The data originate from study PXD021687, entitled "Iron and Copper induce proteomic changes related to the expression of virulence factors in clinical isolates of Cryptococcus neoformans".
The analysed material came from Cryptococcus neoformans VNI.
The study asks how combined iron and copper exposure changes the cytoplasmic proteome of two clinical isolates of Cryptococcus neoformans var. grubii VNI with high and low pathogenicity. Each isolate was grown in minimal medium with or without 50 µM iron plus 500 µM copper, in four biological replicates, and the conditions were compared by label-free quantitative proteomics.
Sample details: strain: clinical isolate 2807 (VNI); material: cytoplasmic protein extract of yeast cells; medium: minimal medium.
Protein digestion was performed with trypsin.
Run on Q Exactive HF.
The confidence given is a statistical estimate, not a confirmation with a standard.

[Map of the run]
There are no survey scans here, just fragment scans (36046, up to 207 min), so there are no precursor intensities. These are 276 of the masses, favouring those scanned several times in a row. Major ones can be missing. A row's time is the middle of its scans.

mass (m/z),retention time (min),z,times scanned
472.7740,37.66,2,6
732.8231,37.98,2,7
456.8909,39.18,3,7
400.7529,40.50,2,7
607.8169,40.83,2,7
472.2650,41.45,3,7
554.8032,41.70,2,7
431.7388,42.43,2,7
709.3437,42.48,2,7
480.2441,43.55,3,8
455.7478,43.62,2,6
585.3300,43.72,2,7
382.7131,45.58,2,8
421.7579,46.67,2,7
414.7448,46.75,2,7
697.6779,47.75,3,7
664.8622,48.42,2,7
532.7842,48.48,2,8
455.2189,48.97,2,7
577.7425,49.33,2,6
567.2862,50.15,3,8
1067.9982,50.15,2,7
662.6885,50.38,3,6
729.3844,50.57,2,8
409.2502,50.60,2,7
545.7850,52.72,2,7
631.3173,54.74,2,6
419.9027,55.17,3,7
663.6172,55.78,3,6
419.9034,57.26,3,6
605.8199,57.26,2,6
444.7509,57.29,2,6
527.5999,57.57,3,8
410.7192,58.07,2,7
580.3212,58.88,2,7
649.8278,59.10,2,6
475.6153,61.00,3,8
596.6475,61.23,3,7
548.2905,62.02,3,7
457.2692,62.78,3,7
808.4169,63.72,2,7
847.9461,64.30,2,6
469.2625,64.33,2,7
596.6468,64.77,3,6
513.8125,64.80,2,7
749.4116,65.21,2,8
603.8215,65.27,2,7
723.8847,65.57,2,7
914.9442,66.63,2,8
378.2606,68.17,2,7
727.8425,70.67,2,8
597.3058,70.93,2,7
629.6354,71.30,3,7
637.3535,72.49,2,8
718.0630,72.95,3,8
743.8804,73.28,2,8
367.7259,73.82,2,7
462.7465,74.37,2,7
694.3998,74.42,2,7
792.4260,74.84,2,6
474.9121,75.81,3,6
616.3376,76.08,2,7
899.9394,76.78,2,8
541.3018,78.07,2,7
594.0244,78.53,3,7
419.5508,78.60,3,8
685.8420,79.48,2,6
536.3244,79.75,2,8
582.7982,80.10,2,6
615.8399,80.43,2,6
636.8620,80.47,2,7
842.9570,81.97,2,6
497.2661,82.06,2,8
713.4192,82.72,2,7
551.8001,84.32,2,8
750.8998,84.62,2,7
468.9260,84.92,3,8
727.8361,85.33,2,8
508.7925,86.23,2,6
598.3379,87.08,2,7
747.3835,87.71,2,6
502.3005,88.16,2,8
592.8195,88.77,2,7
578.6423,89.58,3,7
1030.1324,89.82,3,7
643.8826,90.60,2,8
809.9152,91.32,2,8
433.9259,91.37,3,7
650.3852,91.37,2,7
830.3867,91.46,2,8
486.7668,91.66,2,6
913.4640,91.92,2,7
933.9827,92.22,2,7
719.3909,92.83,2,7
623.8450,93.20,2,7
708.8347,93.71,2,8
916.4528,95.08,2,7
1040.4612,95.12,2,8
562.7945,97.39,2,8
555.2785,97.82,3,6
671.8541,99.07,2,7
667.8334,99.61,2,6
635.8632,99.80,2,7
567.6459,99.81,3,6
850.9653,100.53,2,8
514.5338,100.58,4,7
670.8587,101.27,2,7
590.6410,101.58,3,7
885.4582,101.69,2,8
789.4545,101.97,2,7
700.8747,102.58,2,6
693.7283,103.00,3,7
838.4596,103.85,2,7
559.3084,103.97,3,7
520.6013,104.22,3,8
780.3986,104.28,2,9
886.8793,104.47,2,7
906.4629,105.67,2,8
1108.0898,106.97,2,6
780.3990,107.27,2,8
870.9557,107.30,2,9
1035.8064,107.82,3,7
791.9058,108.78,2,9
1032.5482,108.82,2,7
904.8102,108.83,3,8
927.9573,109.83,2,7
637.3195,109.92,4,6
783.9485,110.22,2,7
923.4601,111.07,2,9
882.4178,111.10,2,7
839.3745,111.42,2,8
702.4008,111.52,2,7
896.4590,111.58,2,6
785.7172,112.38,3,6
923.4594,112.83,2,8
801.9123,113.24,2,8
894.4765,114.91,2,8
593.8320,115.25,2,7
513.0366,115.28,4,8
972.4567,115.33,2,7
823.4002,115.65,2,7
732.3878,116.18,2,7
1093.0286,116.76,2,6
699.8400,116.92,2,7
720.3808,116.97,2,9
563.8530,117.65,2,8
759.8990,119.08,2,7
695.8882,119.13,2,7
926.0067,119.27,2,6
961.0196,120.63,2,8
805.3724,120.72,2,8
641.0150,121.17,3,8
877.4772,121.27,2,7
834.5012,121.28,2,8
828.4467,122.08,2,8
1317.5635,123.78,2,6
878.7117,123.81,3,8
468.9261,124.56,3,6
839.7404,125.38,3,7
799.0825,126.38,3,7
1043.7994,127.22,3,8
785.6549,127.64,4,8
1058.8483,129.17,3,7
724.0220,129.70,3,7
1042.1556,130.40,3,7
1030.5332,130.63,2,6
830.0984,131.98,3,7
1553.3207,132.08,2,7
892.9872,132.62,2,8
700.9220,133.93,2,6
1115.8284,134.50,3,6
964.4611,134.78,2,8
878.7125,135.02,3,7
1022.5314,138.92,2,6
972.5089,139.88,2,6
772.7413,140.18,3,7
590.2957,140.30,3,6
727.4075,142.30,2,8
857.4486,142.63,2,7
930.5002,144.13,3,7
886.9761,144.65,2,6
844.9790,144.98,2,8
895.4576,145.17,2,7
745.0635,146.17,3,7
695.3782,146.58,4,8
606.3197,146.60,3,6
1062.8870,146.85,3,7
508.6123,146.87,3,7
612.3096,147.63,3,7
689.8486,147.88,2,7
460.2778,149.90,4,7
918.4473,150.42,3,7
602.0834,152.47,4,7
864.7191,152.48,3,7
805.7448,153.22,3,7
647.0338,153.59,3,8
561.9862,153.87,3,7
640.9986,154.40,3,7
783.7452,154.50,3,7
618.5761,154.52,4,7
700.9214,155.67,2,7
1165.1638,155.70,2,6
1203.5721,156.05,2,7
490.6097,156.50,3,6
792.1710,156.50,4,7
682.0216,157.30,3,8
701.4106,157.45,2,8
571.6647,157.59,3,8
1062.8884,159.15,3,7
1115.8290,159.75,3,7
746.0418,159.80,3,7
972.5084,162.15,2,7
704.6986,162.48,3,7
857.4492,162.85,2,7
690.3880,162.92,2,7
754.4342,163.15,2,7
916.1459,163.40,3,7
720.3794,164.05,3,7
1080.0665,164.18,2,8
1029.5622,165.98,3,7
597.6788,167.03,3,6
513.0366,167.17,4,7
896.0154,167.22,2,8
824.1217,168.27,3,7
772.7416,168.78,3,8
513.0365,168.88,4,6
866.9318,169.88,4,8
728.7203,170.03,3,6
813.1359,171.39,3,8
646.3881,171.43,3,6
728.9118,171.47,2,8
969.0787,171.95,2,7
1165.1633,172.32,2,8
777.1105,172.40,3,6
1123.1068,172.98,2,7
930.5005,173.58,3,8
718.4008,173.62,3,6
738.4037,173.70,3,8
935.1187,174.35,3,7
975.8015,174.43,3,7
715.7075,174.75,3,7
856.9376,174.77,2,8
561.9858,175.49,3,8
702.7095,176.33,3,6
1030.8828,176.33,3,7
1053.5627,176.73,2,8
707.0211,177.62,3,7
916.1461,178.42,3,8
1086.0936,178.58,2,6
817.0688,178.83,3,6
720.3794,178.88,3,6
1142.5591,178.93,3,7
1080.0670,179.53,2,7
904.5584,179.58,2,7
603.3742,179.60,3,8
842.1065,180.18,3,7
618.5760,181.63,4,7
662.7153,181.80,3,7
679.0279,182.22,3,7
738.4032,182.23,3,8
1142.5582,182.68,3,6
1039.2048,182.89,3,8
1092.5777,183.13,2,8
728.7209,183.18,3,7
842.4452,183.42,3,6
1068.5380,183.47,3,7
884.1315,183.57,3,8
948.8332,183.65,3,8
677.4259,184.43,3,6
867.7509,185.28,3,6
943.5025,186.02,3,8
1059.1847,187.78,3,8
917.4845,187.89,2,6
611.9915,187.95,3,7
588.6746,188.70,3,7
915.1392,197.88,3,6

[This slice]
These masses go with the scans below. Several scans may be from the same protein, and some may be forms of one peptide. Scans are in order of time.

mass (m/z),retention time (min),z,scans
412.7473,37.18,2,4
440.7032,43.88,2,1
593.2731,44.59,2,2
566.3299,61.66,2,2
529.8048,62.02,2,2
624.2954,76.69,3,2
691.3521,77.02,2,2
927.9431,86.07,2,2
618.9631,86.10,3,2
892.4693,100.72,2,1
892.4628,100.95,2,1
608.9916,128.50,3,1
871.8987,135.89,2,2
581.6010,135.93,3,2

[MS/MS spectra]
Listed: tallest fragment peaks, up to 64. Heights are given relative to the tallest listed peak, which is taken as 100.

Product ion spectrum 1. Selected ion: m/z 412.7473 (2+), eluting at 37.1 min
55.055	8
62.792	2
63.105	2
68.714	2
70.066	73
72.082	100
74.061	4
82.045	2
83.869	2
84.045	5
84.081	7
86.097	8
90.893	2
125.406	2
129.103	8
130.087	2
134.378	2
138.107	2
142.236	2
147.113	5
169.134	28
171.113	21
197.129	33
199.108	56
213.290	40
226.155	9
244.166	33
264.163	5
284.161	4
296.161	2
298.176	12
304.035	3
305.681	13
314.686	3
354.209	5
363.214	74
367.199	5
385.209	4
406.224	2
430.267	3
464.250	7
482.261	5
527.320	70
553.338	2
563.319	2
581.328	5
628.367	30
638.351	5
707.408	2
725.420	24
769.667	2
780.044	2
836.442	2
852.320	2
Leading candidate: VPTPSVPK
Confidence: very high
Peak identities: 147.11 y1 | 244.17 y2 | 430.27 y4 | 527.32 y5 | 264.16 y5++ | 628.37 y6 | 314.69 y6++ | 725.42 y7 | 363.21 y7++ | 197.13 b2 | 298.18 b3 | 482.26 b5 | 581.33 b6 | 129.10 y1-H2O | 130.09 y1-NH3 | 226.16 y2-H2O | 305.68 y6-H2O++ | 707.41 y7-H2O | 354.21 y7-H2O++ | 464.25 b5-H2O | 563.32 b6-H2O | 169.13 a2 | 553.34 a6 | 171.11 int(PT-CO) | 199.11 int(PT) | 284.16 int(PSV) | 296.16 int(PTP) | 385.21 int(TPSV) | 70.07 Imm-P | 72.08 Imm-V | 74.06 Imm-T | 84.08 Imm-K-NH3

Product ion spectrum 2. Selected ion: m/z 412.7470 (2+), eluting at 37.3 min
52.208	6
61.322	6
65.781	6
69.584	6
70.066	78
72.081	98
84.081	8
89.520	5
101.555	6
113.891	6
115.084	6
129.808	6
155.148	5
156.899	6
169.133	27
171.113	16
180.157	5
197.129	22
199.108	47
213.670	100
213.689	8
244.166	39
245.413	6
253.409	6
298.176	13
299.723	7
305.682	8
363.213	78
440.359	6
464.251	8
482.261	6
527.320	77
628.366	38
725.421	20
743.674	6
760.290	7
The same precursor as scan 1 and at about the same time. Shared peaks include scan 1's b2, b3, b5, y2, y5, y6, y7 and y7++.
Leading candidate: VPTPSVPK
Confidence: very high
Peak identities: 244.17 y2 | 527.32 y5 | 628.37 y6 | 725.42 y7 | 363.21 y7++ | 197.13 b2 | 298.18 b3 | 482.26 b5 | 305.68 y6-H2O++ | 464.25 b5-H2O | 169.13 a2 | 171.11 int(PT-CO) | 199.11 int(PT) | 70.07 Imm-P | 72.08 Imm-V | 84.08 Imm-K-NH3

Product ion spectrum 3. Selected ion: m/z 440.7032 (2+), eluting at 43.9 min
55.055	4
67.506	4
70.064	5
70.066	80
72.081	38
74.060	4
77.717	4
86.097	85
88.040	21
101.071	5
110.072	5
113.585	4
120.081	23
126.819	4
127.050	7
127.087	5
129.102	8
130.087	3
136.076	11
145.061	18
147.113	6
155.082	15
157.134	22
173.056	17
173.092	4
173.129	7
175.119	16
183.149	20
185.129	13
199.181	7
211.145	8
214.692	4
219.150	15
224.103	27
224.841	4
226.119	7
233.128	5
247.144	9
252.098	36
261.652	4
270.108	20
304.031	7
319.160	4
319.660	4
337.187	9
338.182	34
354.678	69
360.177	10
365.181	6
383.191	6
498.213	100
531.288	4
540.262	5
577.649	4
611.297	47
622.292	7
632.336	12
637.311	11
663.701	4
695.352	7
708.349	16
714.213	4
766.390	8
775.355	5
Leading candidate: DGPLC(cam)YR
Confidence: very high
Peak identities: 175.12 y1 | 338.18 y2 | 498.21 y3 | 611.30 y4 | 708.35 y5 | 354.68 y5++ | 173.06 b2 | 270.11 b3 | 383.19 b4 | 252.10 b3-H2O | 365.18 b4-H2O | 88.04 a1 | 145.06 a2 | 127.09 int(GP-CO) | 155.08 int(GP) | 183.15 int(PL-CO) | 211.15 int(PL) | 70.07 Imm-P | 86.10 Imm-L/I | 136.08 Imm-Y

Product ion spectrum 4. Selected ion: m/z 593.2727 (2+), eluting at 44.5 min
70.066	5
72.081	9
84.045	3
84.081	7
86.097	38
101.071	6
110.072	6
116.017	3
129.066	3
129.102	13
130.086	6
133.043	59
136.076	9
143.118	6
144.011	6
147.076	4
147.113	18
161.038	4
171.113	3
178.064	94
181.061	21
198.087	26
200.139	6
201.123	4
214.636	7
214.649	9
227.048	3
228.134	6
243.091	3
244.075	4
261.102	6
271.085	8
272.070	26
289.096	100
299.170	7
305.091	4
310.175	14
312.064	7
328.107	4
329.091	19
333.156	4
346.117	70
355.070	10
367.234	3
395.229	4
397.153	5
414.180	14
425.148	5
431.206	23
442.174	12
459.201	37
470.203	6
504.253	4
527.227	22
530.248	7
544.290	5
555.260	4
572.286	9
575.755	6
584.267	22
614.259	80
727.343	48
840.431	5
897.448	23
Leading candidate: C(cam)QGLISGC(cam)YK
Confidence: very high
Peak identities: 147.11 y1 | 310.18 y2 | 470.20 y3 | 527.23 y4 | 614.26 y5 | 727.34 y6 | 840.43 y7 | 897.45 y8 | 289.10 b2 | 346.12 b3 | 459.20 b4 | 572.29 b5 | 129.10 y1-H2O | 130.09 y1-NH3 | 504.25 y9-H2O++ | 271.09 b2-H2O | 272.07 b2-NH3 | 328.11 b3-H2O | 329.09 b3-NH3 | 442.17 b4-NH3 | 555.26 b5-NH3 | 133.04 a1 | 261.10 a2 | 431.21 a4 | 544.29 a5 | 584.27 precursor-H2O++ | 143.12 int(GL-CO) | 171.11 int(GL) | 201.12 int(IS) | 299.17 int(QGL) | 305.09 int(SGC(cam)) | 84.05 Imm-Q-NH3 | 84.08 Imm-K-NH3 | 86.10 Imm-L/I | 101.07 Imm-Q | 136.08 Imm-Y

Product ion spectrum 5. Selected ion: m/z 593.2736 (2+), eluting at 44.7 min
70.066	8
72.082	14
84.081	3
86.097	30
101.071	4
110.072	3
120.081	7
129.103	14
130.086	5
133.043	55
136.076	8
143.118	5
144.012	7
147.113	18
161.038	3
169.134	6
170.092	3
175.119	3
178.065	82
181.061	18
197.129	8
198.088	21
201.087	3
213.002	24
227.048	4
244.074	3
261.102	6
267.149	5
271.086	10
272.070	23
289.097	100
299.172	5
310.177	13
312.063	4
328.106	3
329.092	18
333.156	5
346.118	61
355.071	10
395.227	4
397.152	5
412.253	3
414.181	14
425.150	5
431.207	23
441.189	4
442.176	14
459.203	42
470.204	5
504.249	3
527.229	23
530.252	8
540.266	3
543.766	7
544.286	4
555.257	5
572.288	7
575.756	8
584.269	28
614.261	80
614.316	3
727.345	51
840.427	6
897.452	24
Same precursor as scan 4 and at about the same time. Recurring here: that scan's y1, y2, y3, y4, y5, y6, y7 and y8.
Leading candidate: C(cam)QGLISGC(cam)YK
Confidence: very high
Peak identities: 147.11 y1 | 310.18 y2 | 470.20 y3 | 527.23 y4 | 614.26 y5 | 727.35 y6 | 840.43 y7 | 897.45 y8 | 289.10 b2 | 346.12 b3 | 459.20 b4 | 572.29 b5 | 129.10 y1-H2O | 130.09 y1-NH3 | 504.25 y9-H2O++ | 271.09 b2-H2O | 272.07 b2-NH3 | 328.11 b3-H2O | 329.09 b3-NH3 | 441.19 b4-H2O | 442.18 b4-NH3 | 555.26 b5-NH3 | 133.04 a1 | 261.10 a2 | 431.21 a4 | 584.27 precursor-H2O++ | 299.17 int(QGL) | 412.25 int(QGLI) | 84.08 Imm-K-NH3 | 86.10 Imm-L/I | 101.07 Imm-Q | 136.08 Imm-Y

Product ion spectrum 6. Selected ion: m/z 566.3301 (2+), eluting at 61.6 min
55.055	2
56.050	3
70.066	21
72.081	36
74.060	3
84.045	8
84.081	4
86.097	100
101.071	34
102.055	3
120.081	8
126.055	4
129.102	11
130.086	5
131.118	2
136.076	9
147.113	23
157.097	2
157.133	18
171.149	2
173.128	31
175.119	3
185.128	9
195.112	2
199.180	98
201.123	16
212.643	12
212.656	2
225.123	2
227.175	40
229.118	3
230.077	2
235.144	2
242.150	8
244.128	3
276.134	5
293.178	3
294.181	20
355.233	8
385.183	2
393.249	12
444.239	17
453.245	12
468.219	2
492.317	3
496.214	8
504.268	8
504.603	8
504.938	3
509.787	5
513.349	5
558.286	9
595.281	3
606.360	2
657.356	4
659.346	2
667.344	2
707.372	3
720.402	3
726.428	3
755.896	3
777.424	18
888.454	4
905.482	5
Leading candidate: LLQGNNVVFK
Confidence: very high
Peak identities: 147.11 y1 | 294.18 y2 | 393.25 y3 | 492.32 y4 | 606.36 y5 | 720.40 y6 | 777.42 y7 | 905.48 y8 | 453.25 y8++ | 509.79 y9++ | 227.18 b2 | 355.23 b3 | 129.10 y1-H2O | 130.09 y1-NH3 | 888.45 y8-NH3 | 199.18 a2 | 242.15 int(LQ) | 385.18 int(GNNV) | 72.08 Imm-V | 84.05 Imm-Q-NH3 | 84.08 Imm-K-NH3 | 86.10 Imm-L/I | 101.07 Imm-Q | 120.08 Imm-F

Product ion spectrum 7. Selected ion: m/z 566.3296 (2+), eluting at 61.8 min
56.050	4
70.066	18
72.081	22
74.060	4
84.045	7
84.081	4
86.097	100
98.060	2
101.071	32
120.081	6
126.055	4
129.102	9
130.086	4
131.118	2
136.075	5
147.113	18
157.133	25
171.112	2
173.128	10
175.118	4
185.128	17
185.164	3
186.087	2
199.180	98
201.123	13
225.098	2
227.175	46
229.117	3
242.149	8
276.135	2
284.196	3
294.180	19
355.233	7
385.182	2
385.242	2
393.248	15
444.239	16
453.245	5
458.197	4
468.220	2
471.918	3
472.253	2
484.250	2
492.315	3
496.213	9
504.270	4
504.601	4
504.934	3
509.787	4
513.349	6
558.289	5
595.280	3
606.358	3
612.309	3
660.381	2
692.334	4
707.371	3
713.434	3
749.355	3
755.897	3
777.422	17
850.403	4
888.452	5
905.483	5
Same precursor as scan 6 and at about the same time. The peaks in common include scan 6's y2, y3, y4, y5, y7, y8, y8++ and y9++.
Leading candidate: LLQGNNVVFK
Confidence: very high
Peak identities: 147.11 y1 | 294.18 y2 | 393.25 y3 | 492.32 y4 | 606.36 y5 | 777.42 y7 | 905.48 y8 | 453.25 y8++ | 509.79 y9++ | 227.18 b2 | 355.23 b3 | 129.10 y1-H2O | 130.09 y1-NH3 | 888.45 y8-NH3 | 199.18 a2 | 186.09 int(QG) | 242.15 int(LQ) | 385.18 int(GNNV) | 72.08 Imm-V | 84.05 Imm-Q-NH3 | 84.08 Imm-K-NH3 | 86.10 Imm-L/I | 101.07 Imm-Q | 120.08 Imm-F
Probably mixed in: LAVTGPSAFDR [z=2] - 175.12 y1 | 185.13 b2 | 284.20 b3 | 385.24 b4 | 595.28 y5 | 692.33 y6 | 749.36 y7 | 850.40 y8

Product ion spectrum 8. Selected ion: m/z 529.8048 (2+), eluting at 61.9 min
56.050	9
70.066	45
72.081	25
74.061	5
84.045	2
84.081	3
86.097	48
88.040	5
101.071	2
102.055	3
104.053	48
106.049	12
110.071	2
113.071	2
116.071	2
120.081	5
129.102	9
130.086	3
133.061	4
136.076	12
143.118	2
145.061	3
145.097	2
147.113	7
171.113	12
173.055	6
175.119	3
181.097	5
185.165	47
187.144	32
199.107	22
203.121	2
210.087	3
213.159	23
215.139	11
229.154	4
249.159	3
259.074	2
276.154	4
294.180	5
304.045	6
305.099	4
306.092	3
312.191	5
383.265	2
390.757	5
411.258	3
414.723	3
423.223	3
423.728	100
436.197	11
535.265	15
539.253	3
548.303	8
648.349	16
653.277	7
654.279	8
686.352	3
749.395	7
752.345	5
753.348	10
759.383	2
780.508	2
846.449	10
Leading candidate: LVPTLVTC(cam)R
Confidence: very high
Peak identities: 175.12 y1 | 436.20 y3 | 535.27 y4 | 648.35 y5 | 749.40 y6 | 846.45 y7 | 423.73 y7++ | 213.16 b2 | 411.26 b4 | 414.72 y7-H2O++ | 185.17 a2 | 383.27 a4 | 171.11 int(PT-CO) | 181.10 int(PT-H2O) | 187.14 int(TL-CO) | 199.11 int(PT) | 215.14 int(TL) | 294.18 int(PTL-H2O) | 312.19 int(PTL) | 70.07 Imm-P | 72.08 Imm-V | 74.06 Imm-T | 86.10 Imm-L/I

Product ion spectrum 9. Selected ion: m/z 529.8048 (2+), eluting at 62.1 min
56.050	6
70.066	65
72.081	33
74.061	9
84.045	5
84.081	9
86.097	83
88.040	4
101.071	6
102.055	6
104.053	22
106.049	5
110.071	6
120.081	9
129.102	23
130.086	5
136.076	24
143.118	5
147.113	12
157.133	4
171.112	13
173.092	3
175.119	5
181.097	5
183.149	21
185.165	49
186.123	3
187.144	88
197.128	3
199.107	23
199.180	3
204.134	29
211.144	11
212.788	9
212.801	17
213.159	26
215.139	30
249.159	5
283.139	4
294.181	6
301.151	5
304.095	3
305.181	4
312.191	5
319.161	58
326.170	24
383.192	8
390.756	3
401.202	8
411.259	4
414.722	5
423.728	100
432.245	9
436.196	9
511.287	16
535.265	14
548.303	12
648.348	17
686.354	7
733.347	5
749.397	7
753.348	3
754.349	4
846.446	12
Same precursor as scan 8 and at about the same time. Recurring here: that scan's b4, y1, y3, y4, y5, y6, y7 and y7++.
Leading candidate: LVPTLVTC(cam)R
Confidence: very high
Peak identities: 175.12 y1 | 436.20 y3 | 535.27 y4 | 648.35 y5 | 749.40 y6 | 846.45 y7 | 423.73 y7++ | 213.16 b2 | 411.26 b4 | 414.72 y7-H2O++ | 185.17 a2 | 171.11 int(PT-CO) | 181.10 int(PT-H2O) | 187.14 int(TL-CO) | 197.13 int(VP) | 199.11 int(PT) | 215.14 int(TL) | 294.18 int(PTL-H2O) | 312.19 int(PTL) | 70.07 Imm-P | 72.08 Imm-V | 74.06 Imm-T | 86.10 Imm-L/I

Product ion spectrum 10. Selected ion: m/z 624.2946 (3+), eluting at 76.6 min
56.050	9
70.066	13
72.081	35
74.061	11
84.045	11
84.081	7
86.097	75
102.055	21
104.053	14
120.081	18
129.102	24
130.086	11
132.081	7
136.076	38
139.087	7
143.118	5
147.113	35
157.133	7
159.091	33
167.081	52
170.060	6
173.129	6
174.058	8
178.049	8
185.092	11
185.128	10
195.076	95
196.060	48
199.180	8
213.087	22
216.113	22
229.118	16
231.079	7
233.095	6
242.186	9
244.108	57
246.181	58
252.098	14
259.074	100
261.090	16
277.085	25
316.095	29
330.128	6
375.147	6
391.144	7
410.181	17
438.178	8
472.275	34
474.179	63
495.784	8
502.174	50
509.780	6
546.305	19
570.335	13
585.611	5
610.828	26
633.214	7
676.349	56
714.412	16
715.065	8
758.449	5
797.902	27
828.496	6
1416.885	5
Leading candidate: EM(ox)GWMETYLNKPEVK
Confidence: very high
Peak identities: 147.11 y1 | 74.06 y1++ | 246.18 y2 | 472.28 y4 | 714.41 y6 | 495.78 y8++ | 546.31 y9++ | 610.83 y10++ | 676.35 y11++ | 797.90 y13++ | 277.09 b2 | 129.10 y1-H2O | 130.09 y1-NH3 | 213.09 b2-CH4SO | 259.07 b2-H2O | 316.10 b3-H2O | 502.17 b4-H2O | 633.21 b5-H2O | 102.06 a1 | 216.11 int(GW-CO) | 229.12 int(EV) | 233.10 int(ME-CO) | 244.11 int(GW) | 261.09 int(ME) | 375.15 int(GWM) | 391.14 int(M(ox)GW) | 70.07 Imm-P | 72.08 Imm-V | 84.05 Imm-E-H2O | 84.08 Imm-K-NH3 | 86.10 Imm-L/I | 104.05 Imm-M | 136.08 Imm-Y | 159.09 Imm-W

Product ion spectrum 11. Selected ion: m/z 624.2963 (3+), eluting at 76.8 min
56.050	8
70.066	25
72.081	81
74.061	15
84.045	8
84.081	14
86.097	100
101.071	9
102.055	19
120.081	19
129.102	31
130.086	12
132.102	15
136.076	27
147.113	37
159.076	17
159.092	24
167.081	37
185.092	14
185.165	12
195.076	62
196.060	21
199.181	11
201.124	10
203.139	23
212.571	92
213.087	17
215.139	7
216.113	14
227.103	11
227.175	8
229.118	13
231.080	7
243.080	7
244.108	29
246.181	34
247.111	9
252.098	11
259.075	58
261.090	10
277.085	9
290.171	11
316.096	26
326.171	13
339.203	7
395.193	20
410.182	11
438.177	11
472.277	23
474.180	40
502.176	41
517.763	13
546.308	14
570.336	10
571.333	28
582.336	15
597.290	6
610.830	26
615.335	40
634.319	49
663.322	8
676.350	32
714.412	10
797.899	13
The same precursor as scan 10 and at about the same time. Shared peaks include scan 10's y1++, y2, y4, y6, y9++, y10++, y11++ and y13++.
Leading candidate: EM(ox)GWMETYLNKPEVK
Confidence: very high
Peak identities: 147.11 y1 | 74.06 y1++ | 246.18 y2 | 472.28 y4 | 714.41 y6 | 546.31 y9++ | 610.83 y10++ | 676.35 y11++ | 797.90 y13++ | 277.09 b2 | 129.10 y1-H2O | 130.09 y1-NH3 | 213.09 b2-CH4SO | 259.08 b2-H2O | 316.10 b3-H2O | 502.18 b4-H2O | 102.06 a1 | 201.12 int(EV-CO) | 216.11 int(GW-CO) | 227.10 int(PE) | 229.12 int(EV) | 243.08 int(ME-H2O) | 244.11 int(GW) | 261.09 int(ME) | 326.17 int(PEV) | 70.07 Imm-P | 72.08 Imm-V | 84.05 Imm-E-H2O | 84.08 Imm-K-NH3 | 86.10 Imm-L/I | 136.08 Imm-Y | 159.09 Imm-W

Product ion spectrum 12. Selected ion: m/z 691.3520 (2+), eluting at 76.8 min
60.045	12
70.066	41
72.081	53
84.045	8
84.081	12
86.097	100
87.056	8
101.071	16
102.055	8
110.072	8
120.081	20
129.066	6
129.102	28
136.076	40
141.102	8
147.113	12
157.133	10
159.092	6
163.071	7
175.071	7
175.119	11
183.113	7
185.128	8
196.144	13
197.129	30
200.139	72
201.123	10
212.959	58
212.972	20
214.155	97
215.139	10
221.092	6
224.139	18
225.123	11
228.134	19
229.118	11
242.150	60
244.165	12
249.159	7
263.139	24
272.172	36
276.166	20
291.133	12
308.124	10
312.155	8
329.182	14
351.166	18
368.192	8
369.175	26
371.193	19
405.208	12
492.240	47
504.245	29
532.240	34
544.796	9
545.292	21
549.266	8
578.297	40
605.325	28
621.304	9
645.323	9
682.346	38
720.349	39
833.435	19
Leading candidate: QLSGYLDISETR
Confidence: very high
Peak identities: 175.12 y1 | 276.17 y2 | 405.21 y3 | 492.24 y4 | 605.33 y5 | 720.35 y6 | 833.44 y7 | 242.15 b2 | 329.18 b3 | 549.27 b5 | 224.14 b2-H2O | 225.12 b2-NH3 | 312.16 b3-NH3 | 368.19 b4-H2O | 369.18 b4-NH3 | 532.24 b5-NH3 | 645.32 b6-NH3 | 101.07 a1 | 214.16 a2 | 682.35 precursor-H2O++ | 183.11 int(LS-H2O) | 201.12 int(LS) | 221.09 int(GY) | 229.12 int(LD) | 308.12 int(SGY) | 60.05 Imm-S | 84.05 Imm-E-H2O | 86.10 Imm-L/I | 102.06 Imm-E | 136.08 Imm-Y

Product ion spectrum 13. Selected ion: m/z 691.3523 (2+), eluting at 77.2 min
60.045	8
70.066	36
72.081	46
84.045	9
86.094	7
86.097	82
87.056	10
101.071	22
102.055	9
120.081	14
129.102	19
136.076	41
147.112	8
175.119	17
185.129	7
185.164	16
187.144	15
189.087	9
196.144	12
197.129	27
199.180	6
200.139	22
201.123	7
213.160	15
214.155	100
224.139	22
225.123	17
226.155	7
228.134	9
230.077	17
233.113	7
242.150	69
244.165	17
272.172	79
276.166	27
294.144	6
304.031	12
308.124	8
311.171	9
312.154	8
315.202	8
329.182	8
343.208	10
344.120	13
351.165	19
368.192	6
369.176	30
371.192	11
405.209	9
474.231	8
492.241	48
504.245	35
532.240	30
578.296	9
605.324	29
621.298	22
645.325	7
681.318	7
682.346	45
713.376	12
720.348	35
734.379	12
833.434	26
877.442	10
Same precursor as scan 12 and at about the same time. Shared peaks include scan 12's b3, y1, y2, y3, y4, y5, y6 and y7.
Leading candidate: QLSGYLDISETR
Confidence: very high
Peak identities: 175.12 y1 | 276.17 y2 | 405.21 y3 | 492.24 y4 | 605.32 y5 | 720.35 y6 | 833.43 y7 | 242.15 b2 | 329.18 b3 | 474.23 y4-H2O | 224.14 b2-H2O | 225.12 b2-NH3 | 311.17 b3-H2O | 312.15 b3-NH3 | 368.19 b4-H2O | 369.18 b4-NH3 | 532.24 b5-NH3 | 645.33 b6-NH3 | 101.07 a1 | 214.16 a2 | 682.35 precursor-H2O++ | 201.12 int(LS) | 308.12 int(SGY) | 60.05 Imm-S | 84.05 Imm-E-H2O | 86.10 Imm-L/I | 102.06 Imm-E | 136.08 Imm-Y

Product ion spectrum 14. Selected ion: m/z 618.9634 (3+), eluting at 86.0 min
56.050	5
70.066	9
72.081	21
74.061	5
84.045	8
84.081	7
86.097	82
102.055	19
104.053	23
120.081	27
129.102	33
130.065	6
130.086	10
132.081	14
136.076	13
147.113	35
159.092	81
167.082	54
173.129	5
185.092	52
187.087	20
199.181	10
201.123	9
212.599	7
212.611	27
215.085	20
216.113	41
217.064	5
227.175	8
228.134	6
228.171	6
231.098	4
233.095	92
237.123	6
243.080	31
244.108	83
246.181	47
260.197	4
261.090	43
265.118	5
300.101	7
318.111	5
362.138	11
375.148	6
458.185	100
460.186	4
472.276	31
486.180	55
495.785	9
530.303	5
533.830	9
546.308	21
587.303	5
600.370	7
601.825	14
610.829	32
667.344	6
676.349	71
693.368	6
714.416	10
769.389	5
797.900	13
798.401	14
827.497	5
Compared with scan 10, this peptide measures about 15.99 Da lighter. Recurring here: scan 10's y2, y4, y6, y8++, y9++, y10++, y11++ and y13++. Moved by the same mass: that scan's b2 to 261.09.
Leading candidate: EMGWMETYLNKPEVK
Confidence: very high
Peak identities: 147.11 y1 | 74.06 y1++ | 246.18 y2 | 472.28 y4 | 600.37 y5 | 714.42 y6 | 827.50 y7 | 495.79 y8++ | 546.31 y9++ | 610.83 y10++ | 676.35 y11++ | 769.39 y12++ | 797.90 y13++ | 261.09 b2 | 318.11 b3 | 129.10 y1-H2O | 130.09 y1-NH3 | 228.17 y2-H2O | 601.83 y10-H2O++ | 667.34 y11-H2O++ | 243.08 b2-H2O | 300.10 b3-H2O | 486.18 b4-H2O | 102.06 a1 | 233.10 a2 | 216.11 int(GW-CO) | 228.13 int(LN) | 231.10 int(ET) | 237.12 int(TY-CO) | 244.11 int(GW) | 265.12 int(TY) | 362.14 int(MET) | 375.15 int(MGW) | 70.07 Imm-P | 72.08 Imm-V | 84.05 Imm-E-H2O | 84.08 Imm-K-NH3 | 86.10 Imm-L/I | 104.05 Imm-M | 136.08 Imm-Y | 159.09 Imm-W | 798.40 y13++ 13C

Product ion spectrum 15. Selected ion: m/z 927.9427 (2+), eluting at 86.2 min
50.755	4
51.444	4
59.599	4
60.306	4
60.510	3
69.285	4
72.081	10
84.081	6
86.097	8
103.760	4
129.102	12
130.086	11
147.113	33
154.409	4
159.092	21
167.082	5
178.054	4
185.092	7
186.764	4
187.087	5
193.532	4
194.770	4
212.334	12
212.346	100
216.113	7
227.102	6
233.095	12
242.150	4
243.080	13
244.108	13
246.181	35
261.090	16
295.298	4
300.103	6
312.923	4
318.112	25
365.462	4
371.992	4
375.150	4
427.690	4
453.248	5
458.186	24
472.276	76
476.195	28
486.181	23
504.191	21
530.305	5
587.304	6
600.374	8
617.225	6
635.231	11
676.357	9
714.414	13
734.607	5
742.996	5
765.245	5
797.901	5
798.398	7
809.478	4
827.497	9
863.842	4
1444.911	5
The same neutral mass as scan 14, in a different charge state and at about the same time. Recurring here: that scan's b3, y1, y2, y4, y5, y6, y7 and y13++.
Leading candidate: EMGWMETYLNKPEVK
Confidence: very high
Peak identities: 147.11 y1 | 246.18 y2 | 472.28 y4 | 600.37 y5 | 714.41 y6 | 827.50 y7 | 797.90 y13++ | 261.09 b2 | 318.11 b3 | 504.19 b4 | 635.23 b5 | 129.10 y1-H2O | 130.09 y1-NH3 | 243.08 b2-H2O | 300.10 b3-H2O | 486.18 b4-H2O | 617.23 b5-H2O | 233.10 a2 | 476.20 a4 | 216.11 int(GW-CO) | 227.10 int(PE) | 244.11 int(GW) | 375.15 int(MGW) | 72.08 Imm-V | 84.08 Imm-K-NH3 | 86.10 Imm-L/I | 159.09 Imm-W | 798.40 y13++ 13C

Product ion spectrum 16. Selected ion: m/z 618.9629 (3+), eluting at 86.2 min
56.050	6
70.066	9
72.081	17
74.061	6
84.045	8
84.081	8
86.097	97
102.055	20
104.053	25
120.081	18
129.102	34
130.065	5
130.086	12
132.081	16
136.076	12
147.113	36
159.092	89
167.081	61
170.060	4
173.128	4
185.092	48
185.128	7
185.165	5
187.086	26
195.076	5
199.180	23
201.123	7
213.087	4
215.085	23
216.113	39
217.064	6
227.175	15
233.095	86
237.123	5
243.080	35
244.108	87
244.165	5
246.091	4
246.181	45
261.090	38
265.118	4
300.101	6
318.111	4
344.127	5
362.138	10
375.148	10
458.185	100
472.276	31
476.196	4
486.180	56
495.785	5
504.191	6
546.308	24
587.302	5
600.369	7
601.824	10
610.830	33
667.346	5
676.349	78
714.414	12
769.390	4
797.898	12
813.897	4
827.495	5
Same precursor as scan 14 and at about the same time. Recurring here: that scan's y6, y7, y8++, y9++, y10++, y11++, y12++ and y13++.
Leading candidate: EMGWMETYLNKPEVK
Confidence: very high
Peak identities: 147.11 y1 | 74.06 y1++ | 246.18 y2 | 472.28 y4 | 600.37 y5 | 714.41 y6 | 827.50 y7 | 495.79 y8++ | 546.31 y9++ | 610.83 y10++ | 676.35 y11++ | 769.39 y12++ | 797.90 y13++ | 261.09 b2 | 318.11 b3 | 504.19 b4 | 129.10 y1-H2O | 130.09 y1-NH3 | 601.82 y10-H2O++ | 667.35 y11-H2O++ | 243.08 b2-H2O | 300.10 b3-H2O | 486.18 b4-H2O | 102.06 a1 | 233.10 a2 | 476.20 a4 | 216.11 int(GW-CO) | 237.12 int(TY-CO) | 244.11 int(GW) | 265.12 int(TY) | 344.13 int(MET-H2O) | 362.14 int(MET) | 375.15 int(MGW) | 70.07 Imm-P | 72.08 Imm-V | 84.05 Imm-E-H2O | 84.08 Imm-K-NH3 | 86.10 Imm-L/I | 104.05 Imm-M | 136.08 Imm-Y | 159.09 Imm-W

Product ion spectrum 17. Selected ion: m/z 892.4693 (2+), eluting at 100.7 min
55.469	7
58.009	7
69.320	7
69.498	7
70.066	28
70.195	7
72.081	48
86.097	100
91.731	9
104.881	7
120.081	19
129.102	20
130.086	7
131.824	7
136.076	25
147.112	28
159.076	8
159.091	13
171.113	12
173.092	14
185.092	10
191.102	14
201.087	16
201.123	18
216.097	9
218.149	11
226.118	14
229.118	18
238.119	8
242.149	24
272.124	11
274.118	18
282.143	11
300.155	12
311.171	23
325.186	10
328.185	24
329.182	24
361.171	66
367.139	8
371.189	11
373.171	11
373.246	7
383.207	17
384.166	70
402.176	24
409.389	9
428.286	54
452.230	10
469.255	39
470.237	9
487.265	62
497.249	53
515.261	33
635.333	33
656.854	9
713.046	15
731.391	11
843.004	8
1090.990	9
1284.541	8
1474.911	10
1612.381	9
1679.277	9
Leading candidate: AGISWPAQELTSDPIAK
Confidence: very high
Peak identities: 147.11 y1 | 218.15 y2 | 428.29 y4 | 731.39 y7 | 487.27 y9++ | 635.33 y12++ | 242.15 b3 | 329.18 b4 | 515.26 b5 | 129.10 y1-H2O | 130.09 y1-NH3 | 201.12 y2-NH3 | 311.17 b4-H2O | 497.25 b5-H2O | 171.11 int(GI) | 274.12 int(SW) | 371.19 int(QEL) | 70.07 Imm-P | 86.10 Imm-L/I | 159.09 Imm-W

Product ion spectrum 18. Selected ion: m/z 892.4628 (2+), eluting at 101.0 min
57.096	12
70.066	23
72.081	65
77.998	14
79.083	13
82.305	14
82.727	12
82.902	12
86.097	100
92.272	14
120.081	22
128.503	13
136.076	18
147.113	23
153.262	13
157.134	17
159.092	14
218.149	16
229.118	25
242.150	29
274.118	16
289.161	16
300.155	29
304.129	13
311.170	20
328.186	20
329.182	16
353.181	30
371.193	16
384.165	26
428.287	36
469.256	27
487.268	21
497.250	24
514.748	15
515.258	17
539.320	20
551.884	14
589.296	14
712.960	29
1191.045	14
Same precursor as scan 17 and at about the same time. Shared peaks include scan 17's b3, b4, b5, y1, y2, y4 and y9++.
Leading candidate: AGISWPAQELTSDPIAK
Confidence: high
Peak identities: 147.11 y1 | 218.15 y2 | 428.29 y4 | 487.27 y9++ | 242.15 b3 | 329.18 b4 | 515.26 b5 | 311.17 b4-H2O | 497.25 b5-H2O | 353.18 int(QEL-H2O) | 371.19 int(QEL) | 70.07 Imm-P | 86.10 Imm-L/I | 159.09 Imm-W

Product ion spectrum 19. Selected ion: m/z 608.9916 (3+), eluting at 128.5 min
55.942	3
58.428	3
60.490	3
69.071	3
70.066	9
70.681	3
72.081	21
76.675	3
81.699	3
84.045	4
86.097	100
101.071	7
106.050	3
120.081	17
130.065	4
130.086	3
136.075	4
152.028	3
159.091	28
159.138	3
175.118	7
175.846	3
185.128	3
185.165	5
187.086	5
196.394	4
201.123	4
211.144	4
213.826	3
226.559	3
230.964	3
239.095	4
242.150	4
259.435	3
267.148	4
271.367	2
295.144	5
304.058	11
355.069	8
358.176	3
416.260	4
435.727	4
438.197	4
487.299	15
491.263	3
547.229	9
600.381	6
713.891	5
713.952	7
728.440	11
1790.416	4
Leading candidate: SPQEAADVWIQLAQLR
Confidence: high
Peak identities: 175.12 y1 | 416.26 y3 | 487.30 y4 | 600.38 y5 | 728.44 y6 | 185.13 int(LA) | 242.15 int(IQ) | 70.07 Imm-P | 72.08 Imm-V | 84.05 Imm-E-H2O | 86.10 Imm-L/I | 101.07 Imm-Q | 159.09 Imm-W

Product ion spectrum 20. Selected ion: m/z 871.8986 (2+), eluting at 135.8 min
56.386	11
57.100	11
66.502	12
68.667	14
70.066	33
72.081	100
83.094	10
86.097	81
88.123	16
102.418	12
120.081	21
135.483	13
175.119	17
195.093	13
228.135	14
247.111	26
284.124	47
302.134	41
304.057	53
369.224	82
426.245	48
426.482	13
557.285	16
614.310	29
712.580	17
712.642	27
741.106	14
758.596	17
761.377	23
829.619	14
Leading candidate: DSVMDYVTAFGMGPPR
Confidence: high
Peak identities: 175.12 y1 | 369.22 y3 | 426.25 y4 | 557.29 y5 | 614.31 y6 | 761.38 y7 | 302.13 b3 | 284.12 b3-H2O | 70.07 Imm-P | 72.08 Imm-V | 120.08 Imm-F

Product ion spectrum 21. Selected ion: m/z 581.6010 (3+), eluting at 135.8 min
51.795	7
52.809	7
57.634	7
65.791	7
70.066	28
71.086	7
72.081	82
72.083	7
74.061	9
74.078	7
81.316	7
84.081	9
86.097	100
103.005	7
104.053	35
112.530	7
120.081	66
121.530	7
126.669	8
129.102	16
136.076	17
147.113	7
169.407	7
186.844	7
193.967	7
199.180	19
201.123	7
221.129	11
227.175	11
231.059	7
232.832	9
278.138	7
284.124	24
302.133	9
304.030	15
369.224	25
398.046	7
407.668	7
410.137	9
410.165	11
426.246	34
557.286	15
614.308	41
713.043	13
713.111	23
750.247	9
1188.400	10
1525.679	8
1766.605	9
Same neutral mass as scan 20, at another charge and at about the same time. Shared peaks include scan 20's b3, y3, y4, y5 and y6.
Leading candidate: DSVMDYVTAFGMGPPR
Confidence: high
Peak identities: 369.22 y3 | 426.25 y4 | 557.29 y5 | 614.31 y6 | 302.13 b3 | 284.12 b3-H2O | 201.12 int(VT) | 410.14 int(MDY) | 70.07 Imm-P | 72.08 Imm-V | 74.06 Imm-T | 104.05 Imm-M | 120.08 Imm-F | 136.08 Imm-Y

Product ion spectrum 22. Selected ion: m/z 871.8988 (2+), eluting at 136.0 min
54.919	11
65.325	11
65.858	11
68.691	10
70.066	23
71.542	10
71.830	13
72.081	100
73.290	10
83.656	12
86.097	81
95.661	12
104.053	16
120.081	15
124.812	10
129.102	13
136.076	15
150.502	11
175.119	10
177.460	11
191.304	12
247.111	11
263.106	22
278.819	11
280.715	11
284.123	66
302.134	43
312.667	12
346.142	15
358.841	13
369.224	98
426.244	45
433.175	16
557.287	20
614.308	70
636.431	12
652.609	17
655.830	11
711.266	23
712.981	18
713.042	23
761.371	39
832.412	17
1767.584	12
The same precursor as scan 20 and at about the same time. Recurring here: scan 20's b3, y1, y3, y4, y5, y6 and y7.
Leading candidate: DSVMDYVTAFGMGPPR
Confidence: very high
Peak identities: 175.12 y1 | 369.22 y3 | 426.24 y4 | 557.29 y5 | 614.31 y6 | 761.37 y7 | 832.41 y8 | 302.13 b3 | 433.18 b4 | 711.27 b6 | 284.12 b3-H2O | 346.14 int(VMD) | 70.07 Imm-P | 72.08 Imm-V | 104.05 Imm-M | 120.08 Imm-F | 136.08 Imm-Y

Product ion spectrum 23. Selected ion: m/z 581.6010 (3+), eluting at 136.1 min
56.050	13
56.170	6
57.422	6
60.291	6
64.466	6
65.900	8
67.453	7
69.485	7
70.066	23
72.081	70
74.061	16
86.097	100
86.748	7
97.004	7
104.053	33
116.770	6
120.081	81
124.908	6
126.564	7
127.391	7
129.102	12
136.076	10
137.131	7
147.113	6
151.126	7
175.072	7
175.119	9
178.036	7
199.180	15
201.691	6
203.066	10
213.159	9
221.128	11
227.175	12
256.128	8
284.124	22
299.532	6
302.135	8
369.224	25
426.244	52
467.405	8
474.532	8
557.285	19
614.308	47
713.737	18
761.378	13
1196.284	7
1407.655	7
The same precursor as scan 21 and at about the same time. The peaks in common include scan 21's b3, y3, y4, y5 and y6.
Leading candidate: DSVMDYVTAFGMGPPR
Confidence: very high
Peak identities: 175.12 y1 | 369.22 y3 | 426.24 y4 | 557.29 y5 | 614.31 y6 | 761.38 y7 | 203.07 b2 | 302.14 b3 | 284.12 b3-H2O | 175.07 a2 | 70.07 Imm-P | 72.08 Imm-V | 74.06 Imm-T | 104.05 Imm-M | 120.08 Imm-F | 136.08 Imm-Y

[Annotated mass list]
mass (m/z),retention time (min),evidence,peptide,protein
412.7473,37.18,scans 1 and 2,VPTPSVPK,Carboxypeptidase (J9VW70)
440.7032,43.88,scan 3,DGPLC(cam)YR,Carboxypeptidase (J9VW70)
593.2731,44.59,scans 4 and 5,C(cam)QGLISGC(cam)YK,Carboxypeptidase (J9VW70)
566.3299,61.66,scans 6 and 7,LLQGNNVVFK,Glycosyl transferase CAP10 domain-containing protein (J9VIJ7)
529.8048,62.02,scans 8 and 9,LVPTLVTC(cam)R,Glycosyl transferase CAP10 domain-containing protein (J9VIJ7)
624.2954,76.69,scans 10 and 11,EM(ox)GWMETYLNKPEVK,Carboxypeptidase (J9VW70)
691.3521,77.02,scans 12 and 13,QLSGYLDISETR,Carboxypeptidase (J9VW70)
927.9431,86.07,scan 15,EMGWMETYLNKPEVK,Carboxypeptidase (J9VW70)
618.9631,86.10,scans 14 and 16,EMGWMETYLNKPEVK,Carboxypeptidase (J9VW70)
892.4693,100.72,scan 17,AGISWPAQELTSDPIAK,Asl1-like glycosyl hydrolase catalytic domain-containing protein (J9VQQ4)
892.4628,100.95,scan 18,AGISWPAQELTSDPIAK,Asl1-like glycosyl hydrolase catalytic domain-containing protein (J9VQQ4)
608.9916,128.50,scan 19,SPQEAADVWIQLAQLR,Asl1-like glycosyl hydrolase catalytic domain-containing protein (J9VQQ4)
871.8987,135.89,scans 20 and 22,DSVMDYVTAFGMGPPR,Glycosyl transferase CAP10 domain-containing protein (J9VIJ7)
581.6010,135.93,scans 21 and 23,DSVMDYVTAFGMGPPR,Glycosyl transferase CAP10 domain-containing protein (J9VIJ7)

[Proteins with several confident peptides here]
- Scans 1, 2, 3, 4, 5, 10, 11, 12, 13, 14, 15 and 16: 5 peptides of Carboxypeptidase (CNAG_06640, J9VW70). These scans cover residues 110-121, 261-268, 319-328 and 370-391 of its 539 residues.
- Scans 6, 7, 8, 9, 20, 21, 22 and 23: 3 peptides of Glycosyl transferase CAP10 domain-containing protein (CNAG_03735, J9VIJ7). These scans cover residues 110-125, 377-385 and 532-541 of its 637 residues.
- Scans 17, 18 and 19: 2 peptides of Asl1-like glycosyl hydrolase catalytic domain-containing protein (CNAG_02661, J9VQQ4). These scans cover residues 12-28 and 105-120 of its 267 residues.